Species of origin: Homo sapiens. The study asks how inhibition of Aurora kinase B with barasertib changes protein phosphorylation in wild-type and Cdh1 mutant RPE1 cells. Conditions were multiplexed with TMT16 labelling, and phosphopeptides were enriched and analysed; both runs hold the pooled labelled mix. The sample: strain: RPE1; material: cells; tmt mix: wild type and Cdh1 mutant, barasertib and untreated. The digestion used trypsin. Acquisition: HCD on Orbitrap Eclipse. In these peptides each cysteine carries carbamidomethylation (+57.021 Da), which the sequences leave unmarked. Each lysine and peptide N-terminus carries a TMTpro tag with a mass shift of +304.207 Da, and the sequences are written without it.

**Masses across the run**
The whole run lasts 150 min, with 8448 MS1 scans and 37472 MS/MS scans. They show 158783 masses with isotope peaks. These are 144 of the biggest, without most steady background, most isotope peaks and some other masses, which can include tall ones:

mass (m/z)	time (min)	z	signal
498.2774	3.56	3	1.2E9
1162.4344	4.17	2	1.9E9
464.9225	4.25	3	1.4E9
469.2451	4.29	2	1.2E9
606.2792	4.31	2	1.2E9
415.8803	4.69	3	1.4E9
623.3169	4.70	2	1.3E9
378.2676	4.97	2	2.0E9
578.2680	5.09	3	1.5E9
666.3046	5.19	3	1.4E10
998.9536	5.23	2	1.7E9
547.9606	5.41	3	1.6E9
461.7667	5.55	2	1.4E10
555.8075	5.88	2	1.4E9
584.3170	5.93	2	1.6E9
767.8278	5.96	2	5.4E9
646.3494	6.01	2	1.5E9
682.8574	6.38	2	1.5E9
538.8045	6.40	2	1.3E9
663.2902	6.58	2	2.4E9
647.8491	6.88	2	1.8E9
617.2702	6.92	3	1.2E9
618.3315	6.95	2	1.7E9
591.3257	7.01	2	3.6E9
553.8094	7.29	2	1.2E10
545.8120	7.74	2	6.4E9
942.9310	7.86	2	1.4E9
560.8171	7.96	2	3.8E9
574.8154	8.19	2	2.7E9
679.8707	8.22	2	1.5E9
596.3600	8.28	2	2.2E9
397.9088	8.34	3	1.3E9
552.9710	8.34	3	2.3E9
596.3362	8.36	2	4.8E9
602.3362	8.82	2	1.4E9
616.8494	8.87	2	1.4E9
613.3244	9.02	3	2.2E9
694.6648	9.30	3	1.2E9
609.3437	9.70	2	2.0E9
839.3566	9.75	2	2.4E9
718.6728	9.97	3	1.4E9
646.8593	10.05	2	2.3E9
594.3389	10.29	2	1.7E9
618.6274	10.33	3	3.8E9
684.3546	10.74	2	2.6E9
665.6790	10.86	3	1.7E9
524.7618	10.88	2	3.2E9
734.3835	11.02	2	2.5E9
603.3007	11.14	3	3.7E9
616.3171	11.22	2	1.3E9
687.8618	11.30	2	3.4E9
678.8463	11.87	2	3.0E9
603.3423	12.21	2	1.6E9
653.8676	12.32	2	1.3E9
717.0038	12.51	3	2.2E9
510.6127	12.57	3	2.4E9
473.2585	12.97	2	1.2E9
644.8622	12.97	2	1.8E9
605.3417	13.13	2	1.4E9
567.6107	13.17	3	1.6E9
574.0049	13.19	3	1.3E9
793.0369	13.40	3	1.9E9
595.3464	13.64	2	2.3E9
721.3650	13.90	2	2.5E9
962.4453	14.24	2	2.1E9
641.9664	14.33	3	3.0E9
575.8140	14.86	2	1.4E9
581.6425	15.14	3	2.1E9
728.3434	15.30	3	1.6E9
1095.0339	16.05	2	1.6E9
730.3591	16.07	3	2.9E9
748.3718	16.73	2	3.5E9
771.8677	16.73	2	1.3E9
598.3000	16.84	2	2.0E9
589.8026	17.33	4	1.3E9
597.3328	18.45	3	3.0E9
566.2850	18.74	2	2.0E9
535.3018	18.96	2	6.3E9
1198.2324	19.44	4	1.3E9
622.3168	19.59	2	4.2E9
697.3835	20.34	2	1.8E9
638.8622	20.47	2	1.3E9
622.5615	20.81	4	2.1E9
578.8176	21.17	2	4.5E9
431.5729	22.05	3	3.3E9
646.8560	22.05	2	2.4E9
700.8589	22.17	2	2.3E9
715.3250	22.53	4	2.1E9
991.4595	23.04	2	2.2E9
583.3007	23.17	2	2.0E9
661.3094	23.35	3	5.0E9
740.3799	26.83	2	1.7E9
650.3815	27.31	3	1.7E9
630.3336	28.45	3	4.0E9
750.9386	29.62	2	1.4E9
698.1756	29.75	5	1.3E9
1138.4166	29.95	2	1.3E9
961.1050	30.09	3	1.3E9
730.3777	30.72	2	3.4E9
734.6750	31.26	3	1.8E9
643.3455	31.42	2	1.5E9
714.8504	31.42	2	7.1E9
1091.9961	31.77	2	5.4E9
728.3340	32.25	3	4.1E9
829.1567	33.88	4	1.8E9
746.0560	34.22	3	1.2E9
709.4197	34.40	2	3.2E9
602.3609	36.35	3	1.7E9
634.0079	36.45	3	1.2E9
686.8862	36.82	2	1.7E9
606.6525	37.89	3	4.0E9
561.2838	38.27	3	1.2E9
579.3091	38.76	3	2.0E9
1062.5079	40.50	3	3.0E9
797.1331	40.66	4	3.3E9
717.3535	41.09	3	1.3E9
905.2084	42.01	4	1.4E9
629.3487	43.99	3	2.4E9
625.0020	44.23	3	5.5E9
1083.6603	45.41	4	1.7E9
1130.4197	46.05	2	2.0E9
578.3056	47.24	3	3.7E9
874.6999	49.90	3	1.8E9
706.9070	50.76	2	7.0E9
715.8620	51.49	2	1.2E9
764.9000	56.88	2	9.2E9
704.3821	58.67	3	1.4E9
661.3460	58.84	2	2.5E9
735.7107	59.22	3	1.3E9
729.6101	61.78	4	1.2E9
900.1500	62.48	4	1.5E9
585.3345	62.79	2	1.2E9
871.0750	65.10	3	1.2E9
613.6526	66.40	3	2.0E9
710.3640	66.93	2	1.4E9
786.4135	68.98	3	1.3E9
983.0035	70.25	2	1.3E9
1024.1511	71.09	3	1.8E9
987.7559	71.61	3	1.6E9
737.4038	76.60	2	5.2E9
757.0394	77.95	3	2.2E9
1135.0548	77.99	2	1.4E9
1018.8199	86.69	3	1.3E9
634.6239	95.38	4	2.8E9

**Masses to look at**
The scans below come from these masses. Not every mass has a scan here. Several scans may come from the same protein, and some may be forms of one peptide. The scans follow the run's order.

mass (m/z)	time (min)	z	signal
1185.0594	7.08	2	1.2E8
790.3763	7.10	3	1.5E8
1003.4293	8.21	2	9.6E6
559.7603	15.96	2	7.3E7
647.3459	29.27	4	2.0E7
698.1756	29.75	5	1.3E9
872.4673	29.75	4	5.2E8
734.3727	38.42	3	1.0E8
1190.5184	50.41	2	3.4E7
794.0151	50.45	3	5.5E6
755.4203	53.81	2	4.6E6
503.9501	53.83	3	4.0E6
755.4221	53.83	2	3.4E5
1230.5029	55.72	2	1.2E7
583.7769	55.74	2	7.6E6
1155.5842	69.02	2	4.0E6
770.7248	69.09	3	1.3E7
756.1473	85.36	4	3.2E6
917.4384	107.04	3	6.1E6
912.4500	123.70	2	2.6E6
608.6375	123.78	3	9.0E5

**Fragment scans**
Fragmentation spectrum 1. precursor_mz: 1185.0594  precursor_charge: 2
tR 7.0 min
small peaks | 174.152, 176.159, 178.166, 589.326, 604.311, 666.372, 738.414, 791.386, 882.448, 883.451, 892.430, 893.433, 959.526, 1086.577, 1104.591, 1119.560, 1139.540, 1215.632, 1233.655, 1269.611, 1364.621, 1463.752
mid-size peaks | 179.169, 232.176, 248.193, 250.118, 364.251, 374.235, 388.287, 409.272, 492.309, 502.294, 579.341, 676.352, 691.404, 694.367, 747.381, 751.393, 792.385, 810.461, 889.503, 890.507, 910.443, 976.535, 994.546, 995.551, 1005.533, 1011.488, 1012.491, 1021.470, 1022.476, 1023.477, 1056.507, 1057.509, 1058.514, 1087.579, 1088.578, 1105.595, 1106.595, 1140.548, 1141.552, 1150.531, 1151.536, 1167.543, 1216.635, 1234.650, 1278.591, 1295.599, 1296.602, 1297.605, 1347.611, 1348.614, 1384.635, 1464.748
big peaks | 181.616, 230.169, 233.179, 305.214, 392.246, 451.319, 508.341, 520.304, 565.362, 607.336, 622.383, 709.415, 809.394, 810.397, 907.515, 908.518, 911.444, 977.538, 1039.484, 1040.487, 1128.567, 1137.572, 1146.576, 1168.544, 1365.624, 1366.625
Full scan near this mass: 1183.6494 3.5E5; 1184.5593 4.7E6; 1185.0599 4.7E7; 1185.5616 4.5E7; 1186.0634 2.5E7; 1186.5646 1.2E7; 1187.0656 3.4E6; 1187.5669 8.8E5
Sequences that fit:
* SQSSDTEQQS(ph)PTSGGGK | 99%
Annotation:
451.319: y1
508.341: y2
565.362: y3
622.383: y4
709.415: y5
810.461: y6
907.515: y7
392.246: b1
520.304: b2
607.336: b3
694.367: b4
809.394: b5
910.443: b6
1039.484: b7
1167.543: b8
1295.599: b9
691.404: y5-H2O
889.503: y7-H2O
976.535: y8-H3PO4
1056.507: y8-H2O
1104.591: y9-H3PO4
502.294: b2-H2O
589.326: b3-H2O
676.352: b4-H2O
791.386: b5-H2O
892.430: b6-H2O
1021.470: b7-H2O
1364.621: b10-H3PO4
364.251: a1
492.309: a2
579.341: a3
666.372: a4
882.448: a6
1011.488: a7
305.214: tag ion
883.451: a6 isotope
893.433: b6-H2O isotope
1057.509: y8-H2O isotope
1058.514: y8-H2O 2nd isotope

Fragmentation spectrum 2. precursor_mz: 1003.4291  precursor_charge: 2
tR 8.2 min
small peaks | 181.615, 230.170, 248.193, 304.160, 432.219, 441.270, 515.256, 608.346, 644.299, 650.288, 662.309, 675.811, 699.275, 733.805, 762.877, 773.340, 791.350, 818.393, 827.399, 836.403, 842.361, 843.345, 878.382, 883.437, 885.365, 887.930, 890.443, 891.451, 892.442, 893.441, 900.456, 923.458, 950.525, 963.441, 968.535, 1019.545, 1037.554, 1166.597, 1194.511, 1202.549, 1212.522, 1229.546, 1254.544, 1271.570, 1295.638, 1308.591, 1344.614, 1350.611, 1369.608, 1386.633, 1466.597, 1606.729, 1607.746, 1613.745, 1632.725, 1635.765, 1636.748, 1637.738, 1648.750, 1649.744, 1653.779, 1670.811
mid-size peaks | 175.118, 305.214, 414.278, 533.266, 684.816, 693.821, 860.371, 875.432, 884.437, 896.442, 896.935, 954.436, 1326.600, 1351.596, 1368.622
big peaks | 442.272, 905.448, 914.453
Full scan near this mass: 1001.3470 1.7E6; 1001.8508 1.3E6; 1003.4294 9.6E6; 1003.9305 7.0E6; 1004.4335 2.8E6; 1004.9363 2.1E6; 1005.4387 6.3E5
Sequences that fit:
* HPS(ph)WRSEET(ph)QER | 65%
* HPS(ph)WRS(ph)EETQER | 35%
Annotation under the best match:
175.118: y1
304.160: y2
432.219: y3
442.272: b1
515.256: y4-H3PO4
644.299: y5-H3PO4
773.340: y6-H3PO4
860.371: y7-H3PO4
1202.549: y9-H3PO4
1466.597: y11-H3PO4
733.805: y11-H3PO4 2+
608.346: b3-H3PO4
950.525: b5-H3PO4
1037.554: b6-H3PO4
1166.597: b7-H3PO4
1295.638: b8-H3PO4
843.345: b10-NH3 2+
414.278: a1
954.436: p-H3PO4 2+
305.214: tag ion

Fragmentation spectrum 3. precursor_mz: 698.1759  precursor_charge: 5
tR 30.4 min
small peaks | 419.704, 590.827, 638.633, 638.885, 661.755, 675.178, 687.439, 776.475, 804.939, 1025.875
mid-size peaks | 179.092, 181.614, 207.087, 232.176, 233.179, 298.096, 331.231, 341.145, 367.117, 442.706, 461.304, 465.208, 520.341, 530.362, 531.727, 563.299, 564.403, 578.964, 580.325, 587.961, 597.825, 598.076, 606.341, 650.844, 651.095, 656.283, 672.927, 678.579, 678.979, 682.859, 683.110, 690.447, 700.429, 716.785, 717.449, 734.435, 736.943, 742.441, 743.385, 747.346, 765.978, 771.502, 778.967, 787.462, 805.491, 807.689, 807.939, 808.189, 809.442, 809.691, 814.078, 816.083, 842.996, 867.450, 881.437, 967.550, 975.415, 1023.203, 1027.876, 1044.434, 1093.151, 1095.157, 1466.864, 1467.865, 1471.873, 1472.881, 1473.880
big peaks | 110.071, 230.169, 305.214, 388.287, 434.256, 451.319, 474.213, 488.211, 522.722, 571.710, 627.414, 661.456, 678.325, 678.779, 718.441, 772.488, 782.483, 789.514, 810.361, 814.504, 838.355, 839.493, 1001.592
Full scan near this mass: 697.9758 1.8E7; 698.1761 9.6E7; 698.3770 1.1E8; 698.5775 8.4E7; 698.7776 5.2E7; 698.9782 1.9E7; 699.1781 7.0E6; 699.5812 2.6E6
Sequences that fit:
* EEDCHS(ph)PTSKPPKPDQPLK | 95%
Annotation:
451.319: y1
564.403: y2
661.456: y3
331.231: y3 2+
789.514: y4
1001.592: y6
717.449: y7 2+
765.978: y8 2+
814.504: y9 2+
687.439: y10 3+
782.483: y13 3+
434.256: b1
563.299: b2
678.325: b3
838.355: b4
975.415: b5
488.211: b5 2+
571.710: b6 2+
771.502: y4-H2O
772.488: y4-NH3
805.491: y9-H2O 2+
1044.434: b6-H3PO4
522.722: b6-H3PO4 2+
661.755: b8-H2O 2+
881.437: b10-H3PO4 2+
810.361: a4
678.579: p-H3PO4 5+
298.096: int(CH)
341.145: int(PDQ)
520.341: int(SK)
530.362: int(KP)
627.414: int(KPP)
718.441: int(PTSK)
742.441: int(PKPD)
839.493: int(PPKPD)
967.550: int(PPKPDQ)
110.071: immonium H
305.214: tag ion

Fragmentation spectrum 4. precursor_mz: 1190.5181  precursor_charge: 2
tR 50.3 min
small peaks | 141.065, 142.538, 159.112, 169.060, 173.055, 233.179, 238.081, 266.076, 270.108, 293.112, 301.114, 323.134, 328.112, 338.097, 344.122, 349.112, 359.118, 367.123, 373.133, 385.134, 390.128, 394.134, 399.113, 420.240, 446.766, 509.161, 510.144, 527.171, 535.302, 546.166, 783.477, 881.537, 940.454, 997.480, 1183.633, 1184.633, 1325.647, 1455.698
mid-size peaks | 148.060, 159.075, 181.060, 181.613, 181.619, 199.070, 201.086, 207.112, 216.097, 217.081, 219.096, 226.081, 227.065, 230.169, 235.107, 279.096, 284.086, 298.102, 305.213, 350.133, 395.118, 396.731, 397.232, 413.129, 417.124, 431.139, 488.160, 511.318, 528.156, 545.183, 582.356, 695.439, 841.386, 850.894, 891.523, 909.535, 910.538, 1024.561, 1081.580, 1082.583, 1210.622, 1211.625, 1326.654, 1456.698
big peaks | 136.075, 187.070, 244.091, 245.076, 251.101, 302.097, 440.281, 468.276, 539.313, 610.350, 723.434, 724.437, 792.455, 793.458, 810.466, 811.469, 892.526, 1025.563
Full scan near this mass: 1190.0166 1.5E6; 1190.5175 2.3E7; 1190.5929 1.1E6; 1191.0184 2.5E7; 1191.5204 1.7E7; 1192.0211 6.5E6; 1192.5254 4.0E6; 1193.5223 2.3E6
Sequences that fit:
* YAALSVDGEDENEGEDYAE | 99%
Annotation:
148.060: y1
219.096: y2
468.276: b1
539.313: b2
610.350: b3
723.434: b4
810.466: b5
909.535: b6
1024.561: b7
1081.580: b8
1210.622: b9
1325.647: b10
201.086: y2-H2O
792.455: b5-H2O
891.523: b6-H2O
440.281: a1
511.318: a2
582.356: a3
695.439: a4
881.537: a6
159.075: int(GE-CO)
169.060: int(GE-H2O)
173.055: int(DG)
187.070: int(GE)
207.112: int(YA-CO)
216.097: int(EN-CO)
217.081: int(ED-CO)
226.081: int(EN-H2O)
227.065: int(ED-H2O)
235.107: int(YA)
244.091: int(EN)
245.076: int(ED)
251.101: int(DY-CO)
279.096: int(DY)
284.086: int(DGE-H2O)
301.114: int(NEG)
302.097: int(DGE)
350.133: int(DYA)
359.118: int(DEN)
373.133: int(ENE)
417.124: int(DGED)
431.139: int(GEDE)
488.160: int(EDEN)
136.075: immonium Y
305.213: tag ion
1082.583: b8 isotope

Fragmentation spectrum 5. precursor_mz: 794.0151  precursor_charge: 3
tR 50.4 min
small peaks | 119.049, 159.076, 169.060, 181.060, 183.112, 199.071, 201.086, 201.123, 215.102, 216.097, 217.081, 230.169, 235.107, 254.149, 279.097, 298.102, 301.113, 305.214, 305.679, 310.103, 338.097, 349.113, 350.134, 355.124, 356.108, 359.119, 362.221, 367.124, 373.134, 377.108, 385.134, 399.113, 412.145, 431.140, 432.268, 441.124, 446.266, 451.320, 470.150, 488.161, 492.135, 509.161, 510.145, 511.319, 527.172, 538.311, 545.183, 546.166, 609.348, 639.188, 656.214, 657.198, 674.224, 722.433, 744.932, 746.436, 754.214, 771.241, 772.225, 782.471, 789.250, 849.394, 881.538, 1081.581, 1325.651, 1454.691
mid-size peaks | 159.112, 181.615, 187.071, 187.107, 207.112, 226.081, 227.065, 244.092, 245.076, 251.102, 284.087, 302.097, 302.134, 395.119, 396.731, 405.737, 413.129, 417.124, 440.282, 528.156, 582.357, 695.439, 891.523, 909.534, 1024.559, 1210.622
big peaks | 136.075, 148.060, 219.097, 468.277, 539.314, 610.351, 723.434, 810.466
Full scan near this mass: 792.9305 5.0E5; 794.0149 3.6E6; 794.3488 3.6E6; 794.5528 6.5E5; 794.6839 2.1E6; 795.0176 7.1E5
The same neutral mass as scan 4, in a different charge state and at about the same time. Recurring here: that scan's b5, b6, b7, b8, b9, b10, y1 and y2.
Sequences that fit:
* YAALSVDGEDENEGEDYAE | 99%
Annotation:
148.060: y1
219.097: y2
468.277: b1
539.314: b2
610.351: b3
723.434: b4
810.466: b5
909.534: b6
1024.559: b7
1081.581: b8
1210.622: b9
1325.651: b10
1454.691: b11
201.086: y2-H2O
891.523: b6-H2O
440.282: a1
511.319: a2
582.357: a3
695.439: a4
782.471: a5
881.538: a6
159.076: int(GE-CO)
159.112: int(SV-CO)
169.060: int(GE-H2O)
183.112: int(LS-H2O)
187.071: int(GE)
187.107: int(SV)
201.123: int(LS)
207.112: int(YA-CO)
215.102: int(VD)
216.097: int(EN-CO)
217.081: int(ED-CO)
226.081: int(EN-H2O)
227.065: int(ED-H2O)
235.107: int(YA)
244.092: int(EN)
245.076: int(ED)
251.102: int(DY-CO)
279.097: int(DY)
284.087: int(DGE-H2O)
301.113: int(NEG)
302.097: int(DGE)
302.134: int(SVD)
350.134: int(DYA)
355.124: int(ENE-H2O)
359.119: int(DEN)
373.134: int(ENE)
417.124: int(DGED)
431.140: int(GEDE)
488.161: int(EDEN)
136.075: immonium Y
305.214: tag ion

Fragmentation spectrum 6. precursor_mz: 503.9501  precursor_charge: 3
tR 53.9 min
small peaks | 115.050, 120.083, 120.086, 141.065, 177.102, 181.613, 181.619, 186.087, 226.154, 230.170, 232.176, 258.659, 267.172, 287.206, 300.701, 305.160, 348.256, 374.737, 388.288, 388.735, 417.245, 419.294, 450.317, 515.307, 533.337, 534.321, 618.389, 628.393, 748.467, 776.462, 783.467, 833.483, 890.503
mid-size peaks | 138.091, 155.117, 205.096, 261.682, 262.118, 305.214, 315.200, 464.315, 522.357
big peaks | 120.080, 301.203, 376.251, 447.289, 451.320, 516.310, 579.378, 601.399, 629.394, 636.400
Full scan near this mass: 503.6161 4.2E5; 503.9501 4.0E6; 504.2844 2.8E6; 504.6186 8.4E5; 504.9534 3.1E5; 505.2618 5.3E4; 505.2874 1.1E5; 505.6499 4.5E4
Sequences that fit:
* AAS(ph)IFGGAK | 99%
Annotation:
451.320: y1
522.357: y2
261.682: y2 2+
579.378: y3
636.400: y4
783.467: y5
376.251: b1
447.289: b2
618.389: y4-H2O
516.310: b3-H3PO4
629.394: b4-H3PO4
776.462: b5-H3PO4
833.483: b6-H3PO4
890.503: b7-H3PO4
348.256: a1
419.294: a2
115.050: int(GG)
177.102: int(FG-CO)
186.087: int(GGA)
205.096: int(FG)
262.118: int(FGG)
120.080: immonium F
305.214: tag ion

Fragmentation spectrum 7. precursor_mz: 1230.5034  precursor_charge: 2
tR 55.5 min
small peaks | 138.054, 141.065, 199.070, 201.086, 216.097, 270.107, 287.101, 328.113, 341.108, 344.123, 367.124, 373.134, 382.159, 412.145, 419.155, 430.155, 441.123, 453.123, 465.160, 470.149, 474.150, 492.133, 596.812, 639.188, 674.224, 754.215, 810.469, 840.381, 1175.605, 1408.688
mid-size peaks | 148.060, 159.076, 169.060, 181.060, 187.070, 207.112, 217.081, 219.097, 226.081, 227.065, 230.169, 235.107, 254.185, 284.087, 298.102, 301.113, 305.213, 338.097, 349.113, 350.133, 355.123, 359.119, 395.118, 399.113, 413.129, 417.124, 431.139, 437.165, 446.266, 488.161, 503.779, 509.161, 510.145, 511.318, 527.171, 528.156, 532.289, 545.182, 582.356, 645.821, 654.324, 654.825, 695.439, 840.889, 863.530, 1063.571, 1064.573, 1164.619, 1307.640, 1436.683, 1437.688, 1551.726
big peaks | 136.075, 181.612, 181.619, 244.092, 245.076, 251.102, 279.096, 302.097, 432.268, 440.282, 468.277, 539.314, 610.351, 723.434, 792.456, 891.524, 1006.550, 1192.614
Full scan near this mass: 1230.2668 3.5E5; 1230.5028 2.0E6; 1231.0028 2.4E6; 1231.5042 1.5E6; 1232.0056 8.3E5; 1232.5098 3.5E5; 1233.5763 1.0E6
Against scan 5, the neutral mass is about 79.97 Da heavier. The peaks in common include that scan's b1, b2, b3, b4, y1 and y2.
Sequences that fit:
* YAALS(ph)VDGEDENEGEDYAE | 99%
Annotation:
148.060: y1
219.097: y2
382.159: y3
468.277: b1
539.314: b2
610.351: b3
723.434: b4
201.086: y2-H2O
792.456: b5-H3PO4
891.524: b6-H3PO4
1006.550: b7-H3PO4
1063.571: b8-H3PO4
1192.614: b9-H3PO4
1307.640: b10-H3PO4
1436.683: b11-H3PO4
440.282: a1
511.318: a2
582.356: a3
695.439: a4
159.076: int(GE-CO)
169.060: int(GE-H2O)
187.070: int(GE)
207.112: int(YA-CO)
216.097: int(EN-CO)
217.081: int(ED-CO)
226.081: int(EN-H2O)
227.065: int(ED-H2O)
235.107: int(YA)
244.092: int(EN)
245.076: int(ED)
251.102: int(DY-CO)
279.096: int(DY)
284.087: int(DGE-H2O)
301.113: int(NEG)
302.097: int(DGE)
341.108: int(DEN-H2O)
350.133: int(DYA)
355.123: int(ENE-H2O)
359.119: int(DEN)
373.134: int(ENE)
417.124: int(DGED)
430.155: int(ENEG)
431.139: int(GEDE)
465.160: int(GEDY)
488.161: int(EDEN)
136.075: immonium Y
305.213: tag ion
1064.573: b8-H3PO4 isotope
1437.688: b11-H3PO4 isotope

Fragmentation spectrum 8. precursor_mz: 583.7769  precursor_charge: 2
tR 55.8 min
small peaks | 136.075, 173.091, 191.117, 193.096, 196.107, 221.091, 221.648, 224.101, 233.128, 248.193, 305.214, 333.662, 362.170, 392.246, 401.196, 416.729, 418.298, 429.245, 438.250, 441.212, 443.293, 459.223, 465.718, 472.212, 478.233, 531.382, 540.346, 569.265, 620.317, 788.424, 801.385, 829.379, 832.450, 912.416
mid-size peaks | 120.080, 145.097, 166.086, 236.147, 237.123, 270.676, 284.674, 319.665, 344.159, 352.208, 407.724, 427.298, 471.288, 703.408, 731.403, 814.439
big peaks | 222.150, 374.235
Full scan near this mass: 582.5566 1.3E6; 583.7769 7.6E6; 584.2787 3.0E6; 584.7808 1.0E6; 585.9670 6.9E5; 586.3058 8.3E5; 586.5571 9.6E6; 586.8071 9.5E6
Sequences that fit:
* S(ph)PPYTAF | 99%
Annotation:
166.086: y1
237.123: y2
472.212: b1
569.265: b2
829.379: b4
471.288: b2-H3PO4
731.403: b4-H3PO4
832.450: b5-H3PO4
912.416: b5-H2O
801.385: a4
120.080: immonium F
136.075: immonium Y
305.214: tag ion

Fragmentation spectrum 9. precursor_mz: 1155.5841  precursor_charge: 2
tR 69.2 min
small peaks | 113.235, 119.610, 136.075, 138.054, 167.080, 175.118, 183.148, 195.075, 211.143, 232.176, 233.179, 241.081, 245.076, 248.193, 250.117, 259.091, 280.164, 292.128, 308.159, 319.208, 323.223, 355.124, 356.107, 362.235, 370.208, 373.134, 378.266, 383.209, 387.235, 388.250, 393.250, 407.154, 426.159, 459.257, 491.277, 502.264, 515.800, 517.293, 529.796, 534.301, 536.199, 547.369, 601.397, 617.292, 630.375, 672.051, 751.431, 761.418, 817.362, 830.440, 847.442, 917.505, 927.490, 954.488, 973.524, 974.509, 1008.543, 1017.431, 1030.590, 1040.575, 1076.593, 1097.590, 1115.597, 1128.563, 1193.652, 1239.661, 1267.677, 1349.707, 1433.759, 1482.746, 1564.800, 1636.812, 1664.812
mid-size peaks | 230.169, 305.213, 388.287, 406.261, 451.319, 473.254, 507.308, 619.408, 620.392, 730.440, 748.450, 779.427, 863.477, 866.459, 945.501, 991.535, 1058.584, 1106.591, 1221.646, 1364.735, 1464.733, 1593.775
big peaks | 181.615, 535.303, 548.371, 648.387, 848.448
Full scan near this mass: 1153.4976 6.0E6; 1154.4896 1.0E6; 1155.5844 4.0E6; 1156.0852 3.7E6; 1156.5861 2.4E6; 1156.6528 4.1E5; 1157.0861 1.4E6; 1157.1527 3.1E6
Sequences that fit:
* TEIMS(ph)PLYQDEAPK | 99%
Annotation:
451.319: y1
548.371: y2
619.408: y3
748.450: y4
863.477: y5
991.535: y6
1267.677: y8
1364.735: y9
406.261: b1
535.303: b2
648.387: b3
779.427: b4
601.397: y3-H2O
730.440: y4-H2O
973.524: y6-H2O
974.509: y6-NH3
1433.759: y10-H3PO4
1564.800: y11-H3PO4
517.293: b2-H2O
630.375: b3-H2O
761.418: b4-H2O
848.448: b5-H3PO4
945.501: b6-H3PO4
1058.584: b7-H3PO4
1221.646: b8-H3PO4
1349.707: b9-H3PO4
1464.733: b10-H3PO4
1593.775: b11-H3PO4
1664.812: b12-H3PO4
378.266: a1
507.308: a2
620.392: a3
751.431: a4
1106.591: p-H3PO4 2+
183.148: int(PL-CO)
211.143: int(PL)
245.076: int(DE)
292.128: int(YQ)
355.124: int(QDE-H2O)
373.134: int(QDE)
407.154: int(YQD)
502.264: int(PLYQ)
536.199: int(YQDE)
617.292: int(PLYQD)
136.075: immonium Y
305.213: tag ion

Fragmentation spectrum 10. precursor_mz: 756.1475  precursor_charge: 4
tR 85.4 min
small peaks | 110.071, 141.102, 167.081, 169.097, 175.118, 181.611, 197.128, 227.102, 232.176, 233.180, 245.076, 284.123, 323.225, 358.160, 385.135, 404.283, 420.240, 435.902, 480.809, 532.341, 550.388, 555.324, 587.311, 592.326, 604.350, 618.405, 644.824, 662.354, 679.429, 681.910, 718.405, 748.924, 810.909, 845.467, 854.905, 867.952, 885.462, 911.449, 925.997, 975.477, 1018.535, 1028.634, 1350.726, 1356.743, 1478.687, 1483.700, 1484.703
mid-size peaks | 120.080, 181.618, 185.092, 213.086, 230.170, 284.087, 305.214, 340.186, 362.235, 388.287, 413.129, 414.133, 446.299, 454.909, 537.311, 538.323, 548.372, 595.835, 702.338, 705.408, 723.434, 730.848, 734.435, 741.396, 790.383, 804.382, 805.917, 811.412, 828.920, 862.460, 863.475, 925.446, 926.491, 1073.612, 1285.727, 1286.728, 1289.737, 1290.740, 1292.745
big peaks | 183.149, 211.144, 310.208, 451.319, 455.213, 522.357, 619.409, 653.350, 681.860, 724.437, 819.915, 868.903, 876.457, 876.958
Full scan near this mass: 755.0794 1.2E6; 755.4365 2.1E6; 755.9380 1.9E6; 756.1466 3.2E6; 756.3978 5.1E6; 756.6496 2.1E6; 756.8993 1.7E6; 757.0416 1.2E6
Sequences that fit:
* GPKS(ph)DDDGFEIVPIEDPAK | 99%
Annotation:
451.319: y1
522.357: y2
619.409: y3
310.208: y3 2+
734.435: y4
863.475: y5
1073.612: y7
537.311: y7 2+
362.235: b1
446.299: b3 2+
587.311: b5 2+
644.824: b6 2+
702.338: b7 2+
730.848: b8 2+
804.382: b9 2+
868.903: b10 2+
925.446: b11 2+
845.467: y5-H2O
480.809: b4-H3PO4 2+
538.323: b5-H3PO4 2+
595.835: b6-H3PO4 2+
653.350: b7-H3PO4 2+
681.860: b8-H3PO4 2+
819.915: b10-H3PO4 2+
876.457: b11-H3PO4 2+
925.997: b12-H3PO4 2+
141.102: int(PA-CO)
169.097: int(PA)
183.149: int(PI-CO)
185.092: int(DP-CO)
197.128: int(VP)
211.144: int(PI)
213.086: int(DP)
245.076: int(ED)
284.123: int(DPA)
340.186: int(PIE)
358.160: int(IED)
455.213: int(PIED)
120.080: immonium F
305.214: tag ion
876.958: b11-H3PO4 2+ isotope

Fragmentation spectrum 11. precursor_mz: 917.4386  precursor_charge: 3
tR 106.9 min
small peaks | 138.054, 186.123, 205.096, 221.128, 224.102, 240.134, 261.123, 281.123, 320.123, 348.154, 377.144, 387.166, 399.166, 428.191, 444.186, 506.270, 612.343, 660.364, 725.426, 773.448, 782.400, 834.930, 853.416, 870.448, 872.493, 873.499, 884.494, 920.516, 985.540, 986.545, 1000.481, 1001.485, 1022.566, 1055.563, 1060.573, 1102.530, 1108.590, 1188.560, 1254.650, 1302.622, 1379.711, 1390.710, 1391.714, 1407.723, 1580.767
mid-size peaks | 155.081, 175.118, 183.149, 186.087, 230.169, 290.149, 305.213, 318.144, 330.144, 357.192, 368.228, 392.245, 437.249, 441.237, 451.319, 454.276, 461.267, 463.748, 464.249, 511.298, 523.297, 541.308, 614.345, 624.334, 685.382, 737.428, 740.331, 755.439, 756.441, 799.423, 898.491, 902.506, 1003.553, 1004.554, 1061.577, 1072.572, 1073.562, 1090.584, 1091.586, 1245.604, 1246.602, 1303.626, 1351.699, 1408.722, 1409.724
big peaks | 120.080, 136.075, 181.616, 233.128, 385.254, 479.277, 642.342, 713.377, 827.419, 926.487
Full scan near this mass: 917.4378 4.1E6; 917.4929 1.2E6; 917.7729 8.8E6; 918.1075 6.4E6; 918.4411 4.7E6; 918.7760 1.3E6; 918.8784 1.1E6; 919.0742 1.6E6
Sequences that fit:
* SSYANVFGDGPYSTFLTSS(ph)PIR | 98%
Annotation:
175.118: y1
385.254: y3
740.331: y6
853.416: y7
1000.481: y8
1188.560: y10
392.245: b1
479.277: b2
642.342: b3
713.377: b4
827.419: b5
926.487: b6
1073.562: b7
1245.604: b9
1302.622: b10
368.228: y3-NH3
454.276: y4-H3PO4
541.308: y5-H3PO4
755.439: y7-H3PO4
902.506: y8-H3PO4
1003.553: y9-H3PO4
1090.584: y10-H3PO4
1407.723: y13-H3PO4
461.267: b2-H2O
624.334: b3-H2O
614.345: a3
685.382: a4
799.423: a5
898.491: a6
155.081: int(GP)
186.087: int(AN)
205.096: int(FG)
233.128: int(PY-CO)
261.123: int(PY)
318.144: int(GPY)
320.123: int(FGD)
330.144: int(PYS-H2O)
348.154: int(PYS)
377.144: int(FGDG)
120.080: immonium F
136.075: immonium Y
305.213: tag ion
1001.485: y8 isotope
1246.602: b9 isotope
1408.722: y13-H3PO4 isotope
1409.724: y13-H3PO4 2nd isotope

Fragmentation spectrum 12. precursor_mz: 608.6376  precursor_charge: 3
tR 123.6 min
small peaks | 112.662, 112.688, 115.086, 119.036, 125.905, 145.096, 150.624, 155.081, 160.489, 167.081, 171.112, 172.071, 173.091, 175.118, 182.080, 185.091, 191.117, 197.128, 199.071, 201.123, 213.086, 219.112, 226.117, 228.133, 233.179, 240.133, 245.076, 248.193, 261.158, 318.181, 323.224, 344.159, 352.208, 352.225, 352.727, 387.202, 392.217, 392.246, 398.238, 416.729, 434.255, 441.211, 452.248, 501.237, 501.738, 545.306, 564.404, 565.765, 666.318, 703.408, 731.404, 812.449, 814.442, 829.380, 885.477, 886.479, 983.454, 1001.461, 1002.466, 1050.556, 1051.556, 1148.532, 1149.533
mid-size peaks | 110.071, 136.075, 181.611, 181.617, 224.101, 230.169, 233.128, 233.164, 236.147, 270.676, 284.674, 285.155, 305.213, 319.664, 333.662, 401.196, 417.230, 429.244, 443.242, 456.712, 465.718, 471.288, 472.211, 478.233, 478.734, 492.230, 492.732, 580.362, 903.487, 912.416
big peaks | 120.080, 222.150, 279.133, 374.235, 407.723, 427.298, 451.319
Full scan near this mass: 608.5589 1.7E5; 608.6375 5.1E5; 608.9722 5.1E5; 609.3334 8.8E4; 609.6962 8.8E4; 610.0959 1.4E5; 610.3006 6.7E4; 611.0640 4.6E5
Sequences that fit:
* S(ph)PPYTAFLGNLPY | 99%
Annotation:
182.080: y1
279.133: y2
392.217: y3
472.211: b1
666.318: b3
829.380: b4
1001.461: b6
1148.532: b7
471.288: b2-H3PO4
731.404: b4-H3PO4
912.416: b5-H2O
903.487: b6-H3PO4
983.454: b6-H2O
1050.556: b7-H3PO4
285.155: int(LGN)
318.181: int(FLG)
398.238: int(LGNL)
120.080: immonium F
136.075: immonium Y
305.213: tag ion
1002.466: b6 isotope
1149.533: b7 isotope

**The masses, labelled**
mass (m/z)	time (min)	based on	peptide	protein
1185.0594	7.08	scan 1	SQSSDTEQQS(ph)PTSGGGK	EIF4B
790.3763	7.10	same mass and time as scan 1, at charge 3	SQSSDTEQQS(ph)PTSGGGK	EIF4B
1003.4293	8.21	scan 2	HPS(ph)WRSEET(ph)QER (site uncertain)	EIF4B
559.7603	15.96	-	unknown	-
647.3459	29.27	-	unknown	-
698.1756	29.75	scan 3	EEDCHS(ph)PTSKPPKPDQPLK	EIF4B
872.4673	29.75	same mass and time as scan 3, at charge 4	EEDCHS(ph)PTSKPPKPDQPLK	EIF4B
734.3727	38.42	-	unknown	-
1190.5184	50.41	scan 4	YAALSVDGEDENEGEDYAE	EIF4B
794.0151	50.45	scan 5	YAALSVDGEDENEGEDYAE	EIF4B
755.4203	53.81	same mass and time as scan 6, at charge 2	AAS(ph)IFGGAK	EIF4B
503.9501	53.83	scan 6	AAS(ph)IFGGAK	EIF4B
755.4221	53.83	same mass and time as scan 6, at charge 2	AAS(ph)IFGGAK	EIF4B
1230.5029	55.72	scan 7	YAALS(ph)VDGEDENEGEDYAE	EIF4B
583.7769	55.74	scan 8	S(ph)PPYTAF	EIF4B
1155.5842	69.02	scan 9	TEIMS(ph)PLYQDEAPK	FTSJ3
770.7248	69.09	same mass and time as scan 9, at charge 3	TEIMS(ph)PLYQDEAPK	FTSJ3
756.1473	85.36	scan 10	GPKS(ph)DDDGFEIVPIEDPAK	FTSJ3
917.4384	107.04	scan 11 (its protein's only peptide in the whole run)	SSYANVFGDGPYSTFLTSS(ph)PIR	ODF2 (rests on one peptide)
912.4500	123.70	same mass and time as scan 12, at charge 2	S(ph)PPYTAFLGNLPY	EIF4B
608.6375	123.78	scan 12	S(ph)PPYTAFLGNLPY	EIF4B

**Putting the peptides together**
- Scans 1, 2, 3, 4, 5, 6, 7, 8 and 12: 7 peptides of Eukaryotic translation initiation factor 4B (EIF4B, P23588). These scans cover residues 93-105, 357-365, 404-415, 454-472, 495-511 and 593-611 of its 611 residues.
- Scans 9 and 10: 2 peptides of pre-rRNA 2'-O-ribose RNA methyltransferase FTSJ3 (FTSJ3, Q8IY81). These scans cover residues 580-593 and 641-659 of its 847 residues.